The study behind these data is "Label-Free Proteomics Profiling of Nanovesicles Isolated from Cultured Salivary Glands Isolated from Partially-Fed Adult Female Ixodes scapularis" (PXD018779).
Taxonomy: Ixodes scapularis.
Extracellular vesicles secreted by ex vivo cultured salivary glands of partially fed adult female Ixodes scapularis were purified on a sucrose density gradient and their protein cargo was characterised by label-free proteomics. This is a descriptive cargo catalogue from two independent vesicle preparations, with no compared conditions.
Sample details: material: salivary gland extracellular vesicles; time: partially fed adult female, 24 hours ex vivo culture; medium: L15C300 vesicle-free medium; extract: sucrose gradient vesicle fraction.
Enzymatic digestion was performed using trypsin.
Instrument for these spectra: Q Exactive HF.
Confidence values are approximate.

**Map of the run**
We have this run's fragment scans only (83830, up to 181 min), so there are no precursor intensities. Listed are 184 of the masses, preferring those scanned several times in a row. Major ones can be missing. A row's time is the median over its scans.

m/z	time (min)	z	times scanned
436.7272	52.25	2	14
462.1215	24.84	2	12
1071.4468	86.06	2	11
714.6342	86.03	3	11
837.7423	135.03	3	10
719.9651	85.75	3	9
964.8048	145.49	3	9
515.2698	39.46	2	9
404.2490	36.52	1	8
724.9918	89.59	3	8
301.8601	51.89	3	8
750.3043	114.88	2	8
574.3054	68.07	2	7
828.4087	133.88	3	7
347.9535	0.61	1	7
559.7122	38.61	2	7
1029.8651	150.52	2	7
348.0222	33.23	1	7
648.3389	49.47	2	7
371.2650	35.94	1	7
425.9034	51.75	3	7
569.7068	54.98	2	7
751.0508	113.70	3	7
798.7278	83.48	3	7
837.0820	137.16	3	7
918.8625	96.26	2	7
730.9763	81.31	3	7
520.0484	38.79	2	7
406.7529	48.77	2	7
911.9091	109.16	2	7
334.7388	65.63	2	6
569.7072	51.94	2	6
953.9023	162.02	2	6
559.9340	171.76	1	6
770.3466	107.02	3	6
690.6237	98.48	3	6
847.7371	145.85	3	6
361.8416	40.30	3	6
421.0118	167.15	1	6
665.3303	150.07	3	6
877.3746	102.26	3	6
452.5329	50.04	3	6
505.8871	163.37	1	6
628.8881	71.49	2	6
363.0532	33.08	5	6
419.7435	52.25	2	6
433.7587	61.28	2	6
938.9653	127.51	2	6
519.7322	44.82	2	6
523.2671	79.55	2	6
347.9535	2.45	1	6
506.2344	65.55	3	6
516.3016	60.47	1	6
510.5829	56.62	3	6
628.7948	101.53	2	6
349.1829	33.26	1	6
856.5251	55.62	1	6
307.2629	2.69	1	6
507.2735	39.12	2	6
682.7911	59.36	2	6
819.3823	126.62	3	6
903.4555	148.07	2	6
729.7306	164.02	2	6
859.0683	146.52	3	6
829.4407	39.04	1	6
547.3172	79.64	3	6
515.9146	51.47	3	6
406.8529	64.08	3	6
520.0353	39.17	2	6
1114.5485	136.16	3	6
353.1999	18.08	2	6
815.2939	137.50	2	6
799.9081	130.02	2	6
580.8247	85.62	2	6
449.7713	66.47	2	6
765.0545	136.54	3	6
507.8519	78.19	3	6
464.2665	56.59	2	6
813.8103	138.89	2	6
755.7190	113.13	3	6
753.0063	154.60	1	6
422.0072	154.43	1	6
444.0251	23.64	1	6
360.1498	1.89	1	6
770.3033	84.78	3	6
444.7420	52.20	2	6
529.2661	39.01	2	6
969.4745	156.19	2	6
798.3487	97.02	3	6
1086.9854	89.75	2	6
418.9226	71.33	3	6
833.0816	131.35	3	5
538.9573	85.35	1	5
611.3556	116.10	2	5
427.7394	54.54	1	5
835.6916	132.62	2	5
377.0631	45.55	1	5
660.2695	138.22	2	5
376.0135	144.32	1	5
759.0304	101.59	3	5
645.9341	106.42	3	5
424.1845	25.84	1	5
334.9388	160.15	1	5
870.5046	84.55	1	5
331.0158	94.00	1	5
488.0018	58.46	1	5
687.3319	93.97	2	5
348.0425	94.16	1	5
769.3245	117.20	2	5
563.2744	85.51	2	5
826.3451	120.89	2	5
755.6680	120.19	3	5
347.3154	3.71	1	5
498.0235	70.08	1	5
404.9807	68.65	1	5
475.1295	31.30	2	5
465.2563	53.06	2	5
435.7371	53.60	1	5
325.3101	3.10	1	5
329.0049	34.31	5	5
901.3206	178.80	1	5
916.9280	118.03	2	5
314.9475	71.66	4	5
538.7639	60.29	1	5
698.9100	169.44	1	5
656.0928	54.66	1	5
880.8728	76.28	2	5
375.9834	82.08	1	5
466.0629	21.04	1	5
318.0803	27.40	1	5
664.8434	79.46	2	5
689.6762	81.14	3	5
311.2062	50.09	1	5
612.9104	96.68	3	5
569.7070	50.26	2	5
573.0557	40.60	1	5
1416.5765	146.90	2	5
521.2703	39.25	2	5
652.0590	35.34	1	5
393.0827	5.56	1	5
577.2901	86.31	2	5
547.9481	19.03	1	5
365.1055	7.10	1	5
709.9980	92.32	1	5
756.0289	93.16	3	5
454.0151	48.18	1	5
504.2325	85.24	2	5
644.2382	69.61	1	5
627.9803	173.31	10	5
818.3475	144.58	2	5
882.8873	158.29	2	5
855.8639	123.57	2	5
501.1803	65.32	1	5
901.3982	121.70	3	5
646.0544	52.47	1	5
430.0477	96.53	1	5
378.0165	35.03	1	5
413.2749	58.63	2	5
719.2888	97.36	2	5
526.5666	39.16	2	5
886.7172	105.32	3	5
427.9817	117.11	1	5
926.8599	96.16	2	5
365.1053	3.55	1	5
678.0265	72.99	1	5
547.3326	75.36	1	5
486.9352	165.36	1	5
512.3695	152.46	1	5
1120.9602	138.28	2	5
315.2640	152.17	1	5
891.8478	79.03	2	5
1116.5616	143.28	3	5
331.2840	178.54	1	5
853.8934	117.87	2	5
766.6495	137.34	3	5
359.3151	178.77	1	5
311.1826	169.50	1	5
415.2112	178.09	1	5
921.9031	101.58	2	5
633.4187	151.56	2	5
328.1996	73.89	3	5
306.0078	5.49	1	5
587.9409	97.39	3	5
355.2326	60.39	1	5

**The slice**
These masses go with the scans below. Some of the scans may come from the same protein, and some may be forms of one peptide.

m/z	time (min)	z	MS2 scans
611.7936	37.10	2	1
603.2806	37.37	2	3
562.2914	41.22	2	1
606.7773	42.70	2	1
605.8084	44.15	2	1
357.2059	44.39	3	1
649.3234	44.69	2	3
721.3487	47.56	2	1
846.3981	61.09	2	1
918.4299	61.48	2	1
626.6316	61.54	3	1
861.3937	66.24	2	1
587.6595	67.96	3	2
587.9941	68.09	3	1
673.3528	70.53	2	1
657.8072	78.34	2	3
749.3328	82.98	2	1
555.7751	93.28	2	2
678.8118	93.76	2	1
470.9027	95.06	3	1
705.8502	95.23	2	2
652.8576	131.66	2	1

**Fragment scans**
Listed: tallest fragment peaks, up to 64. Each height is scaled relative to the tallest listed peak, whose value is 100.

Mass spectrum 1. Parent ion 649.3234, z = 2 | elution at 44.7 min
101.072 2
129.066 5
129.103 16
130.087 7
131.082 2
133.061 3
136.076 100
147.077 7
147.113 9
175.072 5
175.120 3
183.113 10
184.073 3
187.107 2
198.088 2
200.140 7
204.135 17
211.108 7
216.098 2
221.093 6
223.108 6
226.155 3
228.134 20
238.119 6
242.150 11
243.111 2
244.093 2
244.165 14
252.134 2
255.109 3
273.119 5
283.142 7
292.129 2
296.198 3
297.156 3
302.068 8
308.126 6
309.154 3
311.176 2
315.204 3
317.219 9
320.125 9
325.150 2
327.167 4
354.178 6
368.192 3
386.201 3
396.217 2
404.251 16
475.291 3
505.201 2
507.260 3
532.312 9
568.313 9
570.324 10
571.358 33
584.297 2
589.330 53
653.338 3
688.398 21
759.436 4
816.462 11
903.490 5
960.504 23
Fragment matches:
147.113 y1 +K
204.135 y2 +G
317.219 y3 +L
404.251 y4 +S
475.291 y5 +A
532.312 y6 +G
589.330 y7 +G
688.398 y8 +V
759.436 y9 +A
816.462 y10 +G
903.490 y11 +S
960.504 y12 +G
175.072 b2 +SS
129.103 y1-H2O
130.087 y1-NH3
187.107 y2-NH3
320.125 b3-H2O
147.077 a2
101.072 GA-CO internal
129.066 GA internal
198.088 SGA-H2O internal
216.098 SGA internal
221.093 YG internal
228.134 GAV internal
273.119 GSGA internal
308.126 SYG internal
136.076 Y immonium
Top candidate: SSYGSGAVGGASLGK (99%)
Protein: Putative secreted protein (A0A4D5RVE2)

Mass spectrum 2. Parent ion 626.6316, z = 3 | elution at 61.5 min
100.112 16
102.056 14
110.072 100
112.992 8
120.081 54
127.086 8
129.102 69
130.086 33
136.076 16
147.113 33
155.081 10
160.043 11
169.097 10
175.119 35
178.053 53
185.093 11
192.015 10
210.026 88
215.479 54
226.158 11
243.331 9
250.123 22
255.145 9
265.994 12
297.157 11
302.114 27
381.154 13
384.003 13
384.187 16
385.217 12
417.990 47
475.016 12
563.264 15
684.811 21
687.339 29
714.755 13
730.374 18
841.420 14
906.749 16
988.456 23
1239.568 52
Fragment matches:
147.113 y1 +K
250.123 y2 +C
385.217 b3 +RLD
687.339 b6 +STN
988.456 b9 +ATE
563.264 b10++ +H
1239.568 b12 +GG
684.811 b13++ +E
129.102 y1-H2O
130.086 y1-NH3
127.086 b2-NH3++
841.420 b8-H2O
102.056 E immonium
110.072 H immonium
120.081 F immonium
Top candidate: RLDSTNATEHGGELFCK (90%)
Protein: Muscle LIM protein isoform A isoform, putative (8052043, B7PFU3)

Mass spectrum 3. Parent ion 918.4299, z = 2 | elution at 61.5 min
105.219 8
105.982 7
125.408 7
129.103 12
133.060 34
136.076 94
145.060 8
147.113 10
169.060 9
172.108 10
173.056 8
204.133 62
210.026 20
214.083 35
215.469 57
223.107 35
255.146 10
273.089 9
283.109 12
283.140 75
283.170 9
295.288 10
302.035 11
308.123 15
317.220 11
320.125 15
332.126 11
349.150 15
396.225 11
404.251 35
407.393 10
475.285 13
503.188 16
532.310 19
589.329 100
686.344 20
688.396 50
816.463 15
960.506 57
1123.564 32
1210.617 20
Relative to scan 1, this peptide measures about 538.21 Da heavier. The peaks in common include scan 1's y3, y4, y5, y6, y7, y8, y10 and y12.
Fragment matches:
147.113 y1 +K
204.133 y2 +G
317.220 y3 +L
404.251 y4 +S
475.285 y5 +A
532.310 y6 +G
589.329 y7 +G
688.396 y8 +V
816.463 y10 +GA
960.506 y12 +GS
1123.564 y13 +Y
1210.617 y14 +S
145.060 b2 +GS
129.103 y1-H2O
214.083 b3-H2O
308.123 SYG internal
136.076 Y immonium
Top candidate: GSSYGSSSYGSGAVGGASLGK (90%)
Protein: Putative secreted protein (A0A4D5RVE2)

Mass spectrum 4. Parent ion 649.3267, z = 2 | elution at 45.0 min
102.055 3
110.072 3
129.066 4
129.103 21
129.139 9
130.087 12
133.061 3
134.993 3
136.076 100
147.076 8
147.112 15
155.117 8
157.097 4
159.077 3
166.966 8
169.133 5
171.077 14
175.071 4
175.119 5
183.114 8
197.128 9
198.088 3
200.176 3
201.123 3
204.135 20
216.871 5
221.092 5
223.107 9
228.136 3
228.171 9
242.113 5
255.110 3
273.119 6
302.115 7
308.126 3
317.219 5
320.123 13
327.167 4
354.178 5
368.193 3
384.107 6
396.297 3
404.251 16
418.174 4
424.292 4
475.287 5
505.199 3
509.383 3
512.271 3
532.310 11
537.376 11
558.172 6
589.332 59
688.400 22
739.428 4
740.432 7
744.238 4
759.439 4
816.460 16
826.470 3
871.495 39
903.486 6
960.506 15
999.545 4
The same precursor as scan 1 and at about the same time. Shared peaks include that scan's y5, y6, y7, y8, y9, y10, y11 and y12.
Fragment matches:
147.112 y1 +K
204.135 y2 +G
317.219 y3 +L
404.251 y4 +S
475.287 y5 +A
532.310 y6 +G
589.332 y7 +G
688.400 y8 +V
759.439 y9 +A
816.460 y10 +G
903.486 y11 +S
960.506 y12 +G
175.071 b2 +SS
129.103 y1-H2O
130.087 y1-NH3
320.123 b3-H2O
147.076 a2
129.066 GA internal
157.097 VG internal
159.077 AS internal
183.114 SL-H2O internal
201.123 SL internal
221.092 YG internal
228.136 GAV internal
273.119 GSGA internal
308.126 SYG internal
136.076 Y immonium
Top candidate: SSYGSGAVGGASLGK (90%)
Protein: Putative secreted protein (A0A4D5RVE2)

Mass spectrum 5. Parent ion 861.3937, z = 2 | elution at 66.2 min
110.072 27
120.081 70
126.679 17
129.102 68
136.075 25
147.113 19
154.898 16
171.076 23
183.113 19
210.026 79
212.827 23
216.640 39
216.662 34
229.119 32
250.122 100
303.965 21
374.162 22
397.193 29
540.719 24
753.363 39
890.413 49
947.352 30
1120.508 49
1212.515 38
Compared with scan 2, this peptide measures about 156.10 Da lighter. Recurring here: that scan's y1 and y2. Shifted by that mass: that scan's b3 to 229.119 (b2 here).
Fragment matches:
147.113 y1 +K
250.122 y2 +C
397.193 y3 +F
753.363 y7
890.413 y8 +H
1120.508 y10 +TE
229.119 b2 +LD
1212.515 b12
129.102 y1-H2O
110.072 H immonium
120.081 F immonium
Top candidate: LDSTNATEHGGELFCK (90%)
Protein: Muscle LIM protein isoform A isoform, putative (8052043, B7PFU3)

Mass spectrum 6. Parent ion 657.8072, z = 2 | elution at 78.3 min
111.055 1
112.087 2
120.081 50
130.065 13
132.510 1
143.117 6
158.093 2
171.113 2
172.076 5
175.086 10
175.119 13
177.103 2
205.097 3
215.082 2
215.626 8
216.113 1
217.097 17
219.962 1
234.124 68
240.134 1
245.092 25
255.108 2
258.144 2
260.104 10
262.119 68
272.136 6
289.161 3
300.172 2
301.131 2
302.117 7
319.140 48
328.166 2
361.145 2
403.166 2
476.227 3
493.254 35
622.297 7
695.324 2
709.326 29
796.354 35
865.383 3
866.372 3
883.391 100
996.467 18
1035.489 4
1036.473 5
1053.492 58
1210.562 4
Fragment matches:
175.119 y1 +R
289.161 y2 +N
493.254 y4 +GF
622.297 y5 +E
709.326 y6 +S
796.354 y7 +S
883.391 y8 +S
996.467 y9 +L
1053.492 y10 +G
262.119 b2 +NF
319.140 b3 +G
158.093 y1-NH3
272.136 y2-NH3
476.227 y4-NH3
865.383 y8-H2O
866.372 y8-NH3
1035.489 y10-H2O
1036.473 y10-NH3
245.092 b2-NH3
301.131 b3-H2O
302.117 b3-NH3
234.124 a2
143.117 GL-CO internal
171.113 GL internal
177.103 FG-CO internal
205.097 FG internal
240.134 GLS-H2O internal
258.144 GLS internal
112.087 R-NH3 immonium
120.081 F immonium
Top candidate: NFGLSSSEGFNR (99%)
Protein: Putative secreted protein (A0A4D5RVE2)

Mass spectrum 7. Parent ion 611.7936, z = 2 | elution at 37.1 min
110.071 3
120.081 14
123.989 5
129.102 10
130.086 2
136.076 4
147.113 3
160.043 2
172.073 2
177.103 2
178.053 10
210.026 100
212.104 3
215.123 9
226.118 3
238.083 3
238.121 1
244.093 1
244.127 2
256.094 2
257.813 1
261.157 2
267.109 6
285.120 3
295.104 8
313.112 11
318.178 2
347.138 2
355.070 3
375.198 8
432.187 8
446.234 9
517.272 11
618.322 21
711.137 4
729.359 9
Fragment matches:
147.113 y1 +K
261.157 y2 +N
318.178 y3 +G
375.198 y4 +G
446.234 y5 +A
517.272 y6 +A
618.322 y7 +T
129.102 y1-H2O
130.086 y1-NH3
244.127 y2-NH3
729.359 y8-NH3
256.094 b3-NH3
313.112 b4-NH3
120.081 F immonium
Top candidate: QGSGFQTAAGGNK (99%)
Protein: Putative secreted protein (A0A4D5RVE2)

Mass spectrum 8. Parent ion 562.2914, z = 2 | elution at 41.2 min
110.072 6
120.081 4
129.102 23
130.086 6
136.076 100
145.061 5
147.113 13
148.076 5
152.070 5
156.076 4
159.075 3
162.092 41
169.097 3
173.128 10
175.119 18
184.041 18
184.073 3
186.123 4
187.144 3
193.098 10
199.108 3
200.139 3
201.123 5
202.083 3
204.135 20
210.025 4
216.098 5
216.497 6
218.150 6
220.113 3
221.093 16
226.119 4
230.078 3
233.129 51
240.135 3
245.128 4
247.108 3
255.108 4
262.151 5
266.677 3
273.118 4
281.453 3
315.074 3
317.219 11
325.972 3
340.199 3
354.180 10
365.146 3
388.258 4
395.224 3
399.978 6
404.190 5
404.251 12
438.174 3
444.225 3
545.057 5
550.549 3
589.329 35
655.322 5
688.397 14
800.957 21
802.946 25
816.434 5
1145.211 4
Against scan 1, the neutral mass is about 174.06 Da lighter. The peaks in common include scan 1's y1, y2, y3, y4, y7 and y8.
Fragment matches:
147.113 y1 +K
204.135 y2 +G
317.219 y3 +L
404.251 y4 +S
589.329 y7 +GGA
688.397 y8 +V
221.093 b2 +YG
365.146 b4 +SG
129.102 y1-H2O
130.086 y1-NH3
186.123 y2-H2O
193.098 a2
184.073 GSG-H2O internal
202.083 GSG internal
216.098 SGA internal
273.118 GSGA internal
136.076 Y immonium
Top candidate: YGSGAVGGASLGK (99%)
Protein: Putative secreted protein (A0A4D5RVE2)

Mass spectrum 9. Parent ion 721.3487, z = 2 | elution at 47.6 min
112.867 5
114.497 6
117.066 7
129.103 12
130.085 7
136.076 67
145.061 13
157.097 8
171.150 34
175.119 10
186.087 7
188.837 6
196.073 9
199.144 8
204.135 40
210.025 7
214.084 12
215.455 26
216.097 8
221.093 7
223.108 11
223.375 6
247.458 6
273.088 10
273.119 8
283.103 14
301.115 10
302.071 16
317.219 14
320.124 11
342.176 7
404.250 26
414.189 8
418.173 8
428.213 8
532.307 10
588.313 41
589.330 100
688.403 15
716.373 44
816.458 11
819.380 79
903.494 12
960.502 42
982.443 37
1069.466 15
Compared with scan 4, the neutral mass is about 144.04 Da heavier. Shared peaks include that scan's y3, y4, y6, y7, y8, y10, y11 and y12.
Fragment matches:
204.135 y2 +GK
317.219 y3 +L
404.250 y4 +S
532.307 y6 +GA
589.330 y7 +G
688.403 y8 +V
816.458 y10 +GA
903.494 y11 +S
960.502 y12 +G
145.061 b2 +GS
129.103 y1-H2O
130.085 y1-NH3
214.084 b3-H2O
301.115 b4-H2O
117.066 a2
157.097 VG internal
186.087 GGA internal
216.097 SGA internal
221.093 YG internal
273.119 GSGA internal
136.076 Y immonium
Top candidate: GSSSYGSGAVGGASLGK (99%)
Protein: Putative secreted protein (A0A4D5RVE2)

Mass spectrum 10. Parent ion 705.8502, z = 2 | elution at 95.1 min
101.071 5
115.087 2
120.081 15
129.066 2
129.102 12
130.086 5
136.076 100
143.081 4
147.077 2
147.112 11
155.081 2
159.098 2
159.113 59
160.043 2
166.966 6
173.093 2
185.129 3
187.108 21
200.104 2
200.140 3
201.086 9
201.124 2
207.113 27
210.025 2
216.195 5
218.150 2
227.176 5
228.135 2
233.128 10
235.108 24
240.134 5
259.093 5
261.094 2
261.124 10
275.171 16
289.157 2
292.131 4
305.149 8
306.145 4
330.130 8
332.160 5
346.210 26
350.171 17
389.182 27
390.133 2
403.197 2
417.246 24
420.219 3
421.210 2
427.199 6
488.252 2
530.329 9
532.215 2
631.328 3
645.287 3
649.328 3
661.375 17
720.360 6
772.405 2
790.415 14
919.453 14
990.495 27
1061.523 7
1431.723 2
Fragment matches:
147.112 y1 +K
218.150 y2 +A
275.171 y3 +G
346.210 y4 +A
417.246 y5 +A
530.329 y6 +L
661.375 y7 +M
790.415 y8 +E
919.453 y9 +E
990.495 y10 +A
1061.523 y11 +A
187.108 b2 +SV
350.171 b3 +Y
421.210 b4 +A
129.102 y1-H2O
130.086 y1-NH3
200.140 y2-H2O
201.124 y2-NH3
772.405 y8-H2O
332.160 b3-H2O
403.197 b4-H2O
159.113 a2
101.071 AG-CO internal
115.087 AA-CO internal
129.066 AG internal
143.081 AA internal
173.093 AE-CO internal
185.129 LA internal
200.104 AAG internal
201.086 AE internal
207.113 YA-CO internal
235.108 YA internal
259.093 EE internal
306.145 YAA internal
330.130 AEE internal
390.133 EEM internal
136.076 Y immonium
Top candidate: SVYAAEEMLAAGAK (99%)
Protein: Muscle LIM protein isoform A isoform, putative (8052043, B7PFU3)

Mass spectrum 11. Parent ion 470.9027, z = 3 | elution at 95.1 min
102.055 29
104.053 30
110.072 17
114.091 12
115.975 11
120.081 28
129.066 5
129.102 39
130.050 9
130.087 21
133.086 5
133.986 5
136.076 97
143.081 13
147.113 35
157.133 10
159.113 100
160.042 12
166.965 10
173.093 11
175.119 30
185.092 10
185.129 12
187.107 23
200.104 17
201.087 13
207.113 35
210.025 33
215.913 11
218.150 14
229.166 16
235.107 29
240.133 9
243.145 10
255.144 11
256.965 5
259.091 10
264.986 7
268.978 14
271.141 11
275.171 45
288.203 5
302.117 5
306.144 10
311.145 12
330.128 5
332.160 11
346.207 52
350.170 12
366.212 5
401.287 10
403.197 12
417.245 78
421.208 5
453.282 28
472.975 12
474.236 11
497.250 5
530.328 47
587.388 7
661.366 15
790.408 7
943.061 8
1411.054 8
Same neutral mass as scan 10, at another charge and at about the same time. The peaks in common include that scan's y1, y2, y3, y4, y5, y6, y7 and y8.
Fragment matches:
147.113 y1 +K
218.150 y2 +A
275.171 y3 +G
346.207 y4 +A
417.245 y5 +A
530.328 y6 +L
661.366 y7 +M
790.408 y8 +E
187.107 b2 +SV
350.170 b3 +Y
421.208 b4 +A
129.102 y1-H2O
130.087 y1-NH3
332.160 b3-H2O
403.197 b4-H2O
474.236 b5-H2O
159.113 a2
129.066 AG internal
143.081 AA internal
157.133 LA-CO internal
173.093 AE-CO internal
185.129 LA internal
200.104 AAG internal
201.087 AE internal
207.113 YA-CO internal
235.107 YA internal
259.091 EE internal
271.141 AAGA internal
306.144 YAA internal
330.128 AEE internal
102.055 E immonium
104.053 M immonium
136.076 Y immonium
Top candidate: SVYAAEEMLAAGAK (99%)
Protein: Muscle LIM protein isoform A isoform, putative (8052043, B7PFU3)

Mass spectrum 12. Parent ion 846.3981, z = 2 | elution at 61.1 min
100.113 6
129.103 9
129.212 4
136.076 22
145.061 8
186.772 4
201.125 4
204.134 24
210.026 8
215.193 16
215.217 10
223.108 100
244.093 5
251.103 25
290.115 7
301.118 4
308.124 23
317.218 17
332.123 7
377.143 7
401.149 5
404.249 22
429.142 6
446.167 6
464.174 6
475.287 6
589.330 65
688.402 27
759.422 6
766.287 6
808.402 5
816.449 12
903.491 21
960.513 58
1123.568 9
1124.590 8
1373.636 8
Relative to scan 3, this peptide measures about 144.06 Da lighter. The peaks in common include that scan's y3, y4, y5, y7, y8, y10, y12 and y13.
Fragment matches:
204.134 y2 +GK
317.218 y3 +L
404.249 y4 +S
475.287 y5 +A
589.330 y7 +GG
688.402 y8 +V
816.449 y10 +GA
903.491 y11 +S
960.513 y12 +G
1123.568 y13 +Y
251.103 b2 +SY
308.124 b3 +G
129.103 y1-H2O
290.115 b3-H2O
377.143 b4-H2O
464.174 b5-H2O
223.108 a2
145.061 GS internal
201.125 SL internal
136.076 Y immonium
Top candidate: SYGSSSYGSGAVGGASLGK (99%)
Protein: Putative secreted protein (A0A4D5RVE2)

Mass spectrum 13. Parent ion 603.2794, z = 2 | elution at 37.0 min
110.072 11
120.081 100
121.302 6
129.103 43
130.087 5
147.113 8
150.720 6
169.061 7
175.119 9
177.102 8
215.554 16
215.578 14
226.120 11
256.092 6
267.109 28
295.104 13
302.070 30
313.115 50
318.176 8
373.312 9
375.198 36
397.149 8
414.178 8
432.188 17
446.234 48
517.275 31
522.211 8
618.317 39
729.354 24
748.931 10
Relative to scan 7, the neutral mass is about 17.03 Da lighter. The peaks in common include that scan's y1, y3, y4, y5, y6 and y7.
Fragment matches:
147.113 y1 +K
318.176 y3 +GN
375.198 y4 +G
446.234 y5 +A
517.275 y6 +A
618.317 y7 +T
169.061 b2 +[-17.0265]-QG
256.092 b3 +S
313.115 b4 +G
129.103 y1-H2O
130.087 y1-NH3
729.354 y8-NH3
295.104 b4-H2O
120.081 F immonium
Top candidate: [-17.0265]-QGSGFQTAAGGNK (99%)
Protein: Putative secreted protein (A0A4D5RVE2)

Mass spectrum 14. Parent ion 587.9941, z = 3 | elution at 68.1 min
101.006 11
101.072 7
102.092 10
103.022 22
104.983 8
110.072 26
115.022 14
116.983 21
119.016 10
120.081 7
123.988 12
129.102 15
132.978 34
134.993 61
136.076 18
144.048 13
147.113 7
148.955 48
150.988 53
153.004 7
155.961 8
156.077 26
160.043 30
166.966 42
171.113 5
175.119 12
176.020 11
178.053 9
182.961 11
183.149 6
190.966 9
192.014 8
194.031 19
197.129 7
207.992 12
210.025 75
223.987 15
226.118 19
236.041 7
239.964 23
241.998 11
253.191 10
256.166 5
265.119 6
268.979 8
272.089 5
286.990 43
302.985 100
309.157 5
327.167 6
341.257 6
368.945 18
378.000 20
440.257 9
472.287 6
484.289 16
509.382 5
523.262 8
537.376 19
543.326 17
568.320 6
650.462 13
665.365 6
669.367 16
Fragment matches:
147.113 y1 +K
440.257 y4 +HGV
568.320 y6 +GA
669.367 y7 +T
665.365 b6
129.102 y1-H2O
183.149 a2
101.072 Q immonium
110.072 H immonium
Top candidate: LPQPQTIGTGVTGAHGVK via the M+1 peak (60%)
Protein: Protein to be involved in spindle matrix formation (A0A4D5RXH9), if the peptide is right

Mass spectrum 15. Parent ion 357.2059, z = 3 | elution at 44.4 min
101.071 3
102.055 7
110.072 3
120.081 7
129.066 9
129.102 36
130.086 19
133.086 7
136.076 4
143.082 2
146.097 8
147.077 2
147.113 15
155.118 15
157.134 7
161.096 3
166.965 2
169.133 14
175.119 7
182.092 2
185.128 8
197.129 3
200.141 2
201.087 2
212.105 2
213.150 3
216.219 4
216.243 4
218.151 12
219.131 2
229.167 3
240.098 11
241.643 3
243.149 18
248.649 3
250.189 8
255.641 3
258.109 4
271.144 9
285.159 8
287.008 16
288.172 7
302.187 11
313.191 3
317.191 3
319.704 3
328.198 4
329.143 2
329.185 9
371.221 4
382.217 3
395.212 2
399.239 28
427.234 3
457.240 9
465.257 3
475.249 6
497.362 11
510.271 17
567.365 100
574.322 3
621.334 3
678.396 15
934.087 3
Fragment matches:
147.113 y1 +K
218.151 y2 +A
475.249 y4 +EQ
574.322 y5 +V
271.144 b2 +[+26.0157]-PF
399.239 b3 +K
248.649 b4++ +P
129.102 y1-H2O
130.086 y1-NH3
200.141 y2-H2O
328.198 y3-H2O
329.185 y3-NH3
457.240 y4-H2O
465.257 y8-NH3++
382.217 b3-NH3
243.149 a2
329.143 EQA internal
101.071 Q immonium
102.055 E immonium
120.081 F immonium
Top candidate: [+26.0157]-PFKPVEQAK (85%)
Protein: Muscle LIM protein isoform A isoform, putative (8052043, B7PFU3)

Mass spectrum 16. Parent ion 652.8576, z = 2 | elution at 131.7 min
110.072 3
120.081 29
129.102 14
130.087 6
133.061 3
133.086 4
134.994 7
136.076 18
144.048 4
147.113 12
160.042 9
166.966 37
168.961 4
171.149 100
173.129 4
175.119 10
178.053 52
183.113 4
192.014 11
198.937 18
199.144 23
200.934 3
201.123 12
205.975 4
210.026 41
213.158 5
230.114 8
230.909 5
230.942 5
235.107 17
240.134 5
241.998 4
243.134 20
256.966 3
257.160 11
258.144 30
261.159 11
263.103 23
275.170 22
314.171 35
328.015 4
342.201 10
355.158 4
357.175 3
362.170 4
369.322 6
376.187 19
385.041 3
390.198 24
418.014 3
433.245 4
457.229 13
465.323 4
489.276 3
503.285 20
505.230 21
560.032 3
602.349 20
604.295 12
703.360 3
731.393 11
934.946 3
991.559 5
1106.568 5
Fragment matches:
147.113 y1 +K
275.170 y2 +Q
390.198 y3 +D
503.285 y4 +I
602.349 y5 +V
731.393 y6 +E
1106.568 y9 +DFL
199.144 b2 +VV
314.171 b3 +D
703.360 b6 +FLE
129.102 y1-H2O
130.087 y1-NH3
257.160 y2-H2O
258.144 y2-NH3
171.149 a2
213.158 VI internal
235.107 DF-CO internal
243.134 LE internal
261.159 FL internal
263.103 DF internal
342.201 LEV internal
357.175 IDQ internal
362.170 VDF internal
376.187 DFL internal
457.229 EVID internal
505.230 DFLE internal
120.081 F immonium
Top candidate: VVDFLEVIDQK (99%)
Protein: Secreted salivary gland peptide, putative (IscW_ISCW024586, B7Q2B6)

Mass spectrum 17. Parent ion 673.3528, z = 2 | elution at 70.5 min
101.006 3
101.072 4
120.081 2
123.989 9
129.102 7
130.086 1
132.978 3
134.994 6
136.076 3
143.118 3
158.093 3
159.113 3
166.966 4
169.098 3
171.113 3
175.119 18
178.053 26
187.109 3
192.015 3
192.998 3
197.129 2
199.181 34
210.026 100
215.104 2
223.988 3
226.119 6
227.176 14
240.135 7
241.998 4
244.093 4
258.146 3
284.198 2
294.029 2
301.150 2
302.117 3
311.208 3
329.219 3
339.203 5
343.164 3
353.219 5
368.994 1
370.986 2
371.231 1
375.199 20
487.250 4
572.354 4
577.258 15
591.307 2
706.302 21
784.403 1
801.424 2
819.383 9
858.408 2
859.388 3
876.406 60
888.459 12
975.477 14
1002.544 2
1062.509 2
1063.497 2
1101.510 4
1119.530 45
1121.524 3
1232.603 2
Fragment matches:
175.119 y1 +R
375.199 y3 +AE
577.258 y5 +SD
706.302 y6 +E
819.383 y7 +I
876.406 y8 +G
975.477 y9 +V
1062.509 y10 +S
1119.530 y11 +G
1232.603 y12 +L
227.176 b2 +IL
284.198 b3 +G
371.231 b4 +S
158.093 y1-NH3
859.388 y8-NH3
1101.510 y11-H2O
353.219 b4-H2O
199.181 a2
143.118 LG-CO internal
159.113 SV-CO internal
169.098 SV-H2O internal
171.113 LG internal
187.109 SV internal
240.135 LGS-H2O internal
258.146 LGS internal
301.150 GSVG internal
Top candidate: ILGSVGIESDAER (99%)
Protein: Large ribosomal subunit protein P2 (A0A4D5S3U6)

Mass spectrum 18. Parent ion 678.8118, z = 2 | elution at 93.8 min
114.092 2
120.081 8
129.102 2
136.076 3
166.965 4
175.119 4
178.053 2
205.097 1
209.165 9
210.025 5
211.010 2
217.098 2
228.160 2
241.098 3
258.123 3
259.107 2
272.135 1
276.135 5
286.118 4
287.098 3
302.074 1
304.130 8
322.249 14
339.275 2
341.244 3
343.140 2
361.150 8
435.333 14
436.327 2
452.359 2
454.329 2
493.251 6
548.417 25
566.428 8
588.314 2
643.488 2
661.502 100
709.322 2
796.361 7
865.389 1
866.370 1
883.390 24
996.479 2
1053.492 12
Compared with scan 6, this peptide measures about 42.01 Da heavier. Shared peaks include that scan's y1, y4, y6, y7, y8, y9 and y10. Shifted by that mass: that scan's b2 to 304.130, b3 to 361.150.
Fragment matches:
175.119 y1 +R
493.251 y4 +GFN
709.322 y6 +SE
796.361 y7 +S
883.390 y8 +S
996.479 y9 +L
1053.492 y10 +G
304.130 b2 +[+42.0106]-NF
361.150 b3 +G
272.135 y2-NH3
865.389 y8-H2O
866.370 y8-NH3
286.118 b2-H2O
287.098 b2-NH3
343.140 b3-H2O
276.135 a2
120.081 F immonium
Top candidate: [+42.0106]-NFGLSSSEGFNR (80%)
Protein: Putative secreted protein (A0A4D5RVE2), if the peptide is right

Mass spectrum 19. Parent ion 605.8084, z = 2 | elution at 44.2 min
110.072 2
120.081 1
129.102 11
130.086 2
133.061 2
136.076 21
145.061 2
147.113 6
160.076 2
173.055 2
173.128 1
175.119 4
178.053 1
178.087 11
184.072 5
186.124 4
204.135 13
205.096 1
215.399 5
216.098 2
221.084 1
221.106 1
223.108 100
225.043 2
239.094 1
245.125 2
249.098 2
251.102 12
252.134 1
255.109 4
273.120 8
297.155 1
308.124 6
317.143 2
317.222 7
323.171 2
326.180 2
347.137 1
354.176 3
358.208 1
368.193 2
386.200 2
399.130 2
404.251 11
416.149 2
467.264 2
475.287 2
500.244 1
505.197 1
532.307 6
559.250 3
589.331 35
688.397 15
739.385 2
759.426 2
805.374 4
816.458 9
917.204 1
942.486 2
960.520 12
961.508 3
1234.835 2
Relative to scan 1, the neutral mass is about 87.03 Da lighter. Recurring here: that scan's y3, y4, y5, y6, y7, y8, y10 and y12.
Fragment matches:
147.113 y1 +K
204.135 y2 +G
317.222 y3 +L
404.251 y4 +S
475.287 y5 +A
532.307 y6 +G
589.331 y7 +G
688.397 y8 +V
816.458 y10 +GA
960.520 y12 +GS
251.102 b2 +SY
308.124 b3 +G
129.102 y1-H2O
130.086 y1-NH3
186.124 y2-H2O
223.108 a2
145.061 GS internal
216.098 SGA internal
273.120 GSGA internal
136.076 Y immonium
Top candidate: SYGSGAVGGASLGK (99%)
Protein: Putative secreted protein (A0A4D5RVE2)

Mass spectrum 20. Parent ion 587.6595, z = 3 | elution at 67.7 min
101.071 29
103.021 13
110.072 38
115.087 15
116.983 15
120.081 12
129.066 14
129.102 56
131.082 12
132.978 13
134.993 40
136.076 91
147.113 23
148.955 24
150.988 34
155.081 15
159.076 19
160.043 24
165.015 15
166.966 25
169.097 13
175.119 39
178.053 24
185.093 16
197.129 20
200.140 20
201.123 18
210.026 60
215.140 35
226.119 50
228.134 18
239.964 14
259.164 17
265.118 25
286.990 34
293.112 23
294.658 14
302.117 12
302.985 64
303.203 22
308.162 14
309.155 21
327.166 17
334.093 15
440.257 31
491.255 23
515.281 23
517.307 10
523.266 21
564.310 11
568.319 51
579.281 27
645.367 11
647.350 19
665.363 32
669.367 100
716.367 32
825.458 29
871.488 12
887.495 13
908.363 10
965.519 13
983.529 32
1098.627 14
Fragment matches:
147.113 y1 +K
303.203 y3 +GV
440.257 y4 +H
568.319 y6 +GA
669.367 y7 +T
825.458 y9 +GV
983.529 y11 +GT
564.310 b5
665.363 b6 +T
129.102 y1-H2O
965.519 y11-H2O
647.350 b6-H2O
309.155 PQT-H2O internal
327.166 PQT internal
101.071 Q immonium
110.072 H immonium
Top candidate: LPQPQTIGTGVTGAHGVK (99%)
Protein: Protein to be involved in spindle matrix formation (A0A4D5RXH9)

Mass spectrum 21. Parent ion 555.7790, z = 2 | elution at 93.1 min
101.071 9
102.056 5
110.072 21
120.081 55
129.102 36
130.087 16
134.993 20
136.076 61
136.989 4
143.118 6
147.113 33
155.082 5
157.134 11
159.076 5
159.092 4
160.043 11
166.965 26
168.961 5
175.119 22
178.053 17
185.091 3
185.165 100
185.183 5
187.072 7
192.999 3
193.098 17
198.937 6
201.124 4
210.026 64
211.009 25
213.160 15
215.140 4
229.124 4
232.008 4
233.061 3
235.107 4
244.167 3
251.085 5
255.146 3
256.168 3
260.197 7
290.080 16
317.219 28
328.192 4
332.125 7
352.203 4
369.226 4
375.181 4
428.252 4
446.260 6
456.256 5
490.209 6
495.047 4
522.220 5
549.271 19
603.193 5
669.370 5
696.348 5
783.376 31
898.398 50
Fragment matches:
147.113 y1 +K
260.197 y2 +L
317.219 y3 +G
446.260 y4 +E
549.271 y5 +C
783.376 y7 +SF
898.398 y8 +D
213.160 b2 +VL
129.102 y1-H2O
130.087 y1-NH3
428.252 y4-H2O
185.165 a2
159.076 EG-CO internal
187.072 EG internal
233.061 CE internal
235.107 SF internal
251.085 FC internal
290.080 CEG internal
102.056 E immonium
120.081 F immonium
Top candidate: VLDSFCEGLK (90%)

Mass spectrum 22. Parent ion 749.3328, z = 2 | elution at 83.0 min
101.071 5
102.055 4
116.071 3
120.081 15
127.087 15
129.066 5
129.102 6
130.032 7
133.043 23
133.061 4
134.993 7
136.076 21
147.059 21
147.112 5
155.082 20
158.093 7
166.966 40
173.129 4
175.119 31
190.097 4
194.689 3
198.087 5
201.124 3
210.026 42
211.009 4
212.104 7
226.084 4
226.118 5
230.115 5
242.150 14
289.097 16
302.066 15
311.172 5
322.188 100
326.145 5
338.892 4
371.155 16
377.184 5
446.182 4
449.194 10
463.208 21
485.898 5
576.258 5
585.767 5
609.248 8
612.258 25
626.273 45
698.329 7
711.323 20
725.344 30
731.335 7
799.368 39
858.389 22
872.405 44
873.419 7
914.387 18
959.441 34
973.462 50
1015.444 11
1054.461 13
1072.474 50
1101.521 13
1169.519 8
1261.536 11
Fragment matches:
175.119 y1 +R
322.188 y2 +F
698.329 y5 +NFD
799.368 y6 +T
1015.444 y8 +TD
1072.474 y9 +G
1169.519 y10 +P
914.387 b10
158.093 y1-NH3
449.194 y7-NH3++
1054.461 y9-H2O
576.258 y10-H2O++
212.104 GPG internal
311.172 VGPG internal
371.155 PGTD internal
120.081 F immonium
Top candidate: GDVGPGTDTNFDFR (98%)
Protein: 40S ribosomal protein S10 (IscW_ISCW023883, Q4PMD3)

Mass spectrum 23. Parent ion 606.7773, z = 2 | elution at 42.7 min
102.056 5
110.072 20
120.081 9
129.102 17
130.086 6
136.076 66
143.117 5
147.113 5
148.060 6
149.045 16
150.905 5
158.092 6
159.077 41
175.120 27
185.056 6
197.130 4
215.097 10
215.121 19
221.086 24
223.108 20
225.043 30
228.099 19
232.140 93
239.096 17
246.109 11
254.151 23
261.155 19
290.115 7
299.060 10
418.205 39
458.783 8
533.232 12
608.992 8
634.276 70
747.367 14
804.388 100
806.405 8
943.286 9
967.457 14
Fragment matches:
175.120 y1 +R
232.140 y2 +G
418.205 y4 +AD
533.232 y5 +D
634.276 y6 +T
747.367 y7 +L
804.388 y8 +G
967.457 y9 +Y
159.077 b2 +TG
246.109 b3 +S
158.092 y1-NH3
228.099 b3-H2O
136.076 Y immonium
Top candidate: TGSYGLTDADGR (99%)
Protein: Cuticular protein, putative (IscW_ISCW019781, B7PWU8)

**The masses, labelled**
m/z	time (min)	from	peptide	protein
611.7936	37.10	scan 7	QGSGFQTAAGGNK	Putative secreted protein (A0A4D5RVE2)
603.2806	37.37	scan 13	[-17.0265]-QGSGFQTAAGGNK	Putative secreted protein (A0A4D5RVE2)
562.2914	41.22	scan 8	YGSGAVGGASLGK	Putative secreted protein (A0A4D5RVE2)
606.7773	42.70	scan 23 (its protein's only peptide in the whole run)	TGSYGLTDADGR	Cuticular protein, putative (B7PWU8) (rests on one peptide)
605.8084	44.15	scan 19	SYGSGAVGGASLGK	Putative secreted protein (A0A4D5RVE2)
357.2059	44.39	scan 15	[+26.0157]-PFKPVEQAK	Muscle LIM protein isoform A isoform, putative (B7PFU3)
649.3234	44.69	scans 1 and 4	SSYGSGAVGGASLGK	Putative secreted protein (A0A4D5RVE2)
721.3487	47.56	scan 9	GSSSYGSGAVGGASLGK	Putative secreted protein (A0A4D5RVE2)
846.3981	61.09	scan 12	SYGSSSYGSGAVGGASLGK	Putative secreted protein (A0A4D5RVE2)
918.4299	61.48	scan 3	GSSYGSSSYGSGAVGGASLGK	Putative secreted protein (A0A4D5RVE2)
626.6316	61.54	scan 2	RLDSTNATEHGGELFCK	Muscle LIM protein isoform A isoform, putative (B7PFU3)
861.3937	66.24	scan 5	LDSTNATEHGGELFCK	Muscle LIM protein isoform A isoform, putative (B7PFU3)
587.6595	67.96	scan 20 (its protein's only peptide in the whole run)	LPQPQTIGTGVTGAHGVK	Protein to be involved in spindle matrix formation (A0A4D5RXH9) (rests on one peptide)
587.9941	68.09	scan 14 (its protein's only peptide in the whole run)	LPQPQTIGTGVTGAHGVK via the M+1 peak (uncertain)	Protein to be involved in spindle matrix formation (A0A4D5RXH9), if the peptide is right (rests on one peptide)
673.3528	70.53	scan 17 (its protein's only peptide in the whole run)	ILGSVGIESDAER	Large ribosomal subunit protein P2 (A0A4D5S3U6) (rests on one peptide)
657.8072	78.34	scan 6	NFGLSSSEGFNR	Putative secreted protein (A0A4D5RVE2)
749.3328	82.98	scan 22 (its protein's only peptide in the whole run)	GDVGPGTDTNFDFR	40S ribosomal protein S10 (Q4PMD3) (rests on one peptide)
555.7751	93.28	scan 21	VLDSFCEGLK	-
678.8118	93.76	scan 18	[+42.0106]-NFGLSSSEGFNR (uncertain)	Putative secreted protein (A0A4D5RVE2), if the peptide is right
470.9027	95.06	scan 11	SVYAAEEMLAAGAK	Muscle LIM protein isoform A isoform, putative (B7PFU3)
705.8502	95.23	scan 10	SVYAAEEMLAAGAK	Muscle LIM protein isoform A isoform, putative (B7PFU3)
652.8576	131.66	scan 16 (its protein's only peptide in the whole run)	VVDFLEVIDQK	Secreted salivary gland peptide, putative (B7Q2B6) (rests on one peptide)

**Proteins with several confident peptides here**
- Scans 1, 3, 4, 6, 7, 8, 9, 12, 13 and 19: 8 peptides of Putative secreted protein (A0A4D5RVE2). These scans cover residues 71-91, 187-199 and 228-239 of its 270 residues. Scan 18 may belong here too.
- Scans 2, 5, 10, 11 and 15: 4 peptides of Muscle LIM protein isoform A isoform, putative (8052043, B7PFU3). These scans cover residues 2-10, 17-30 and 44-60 of its 106 residues.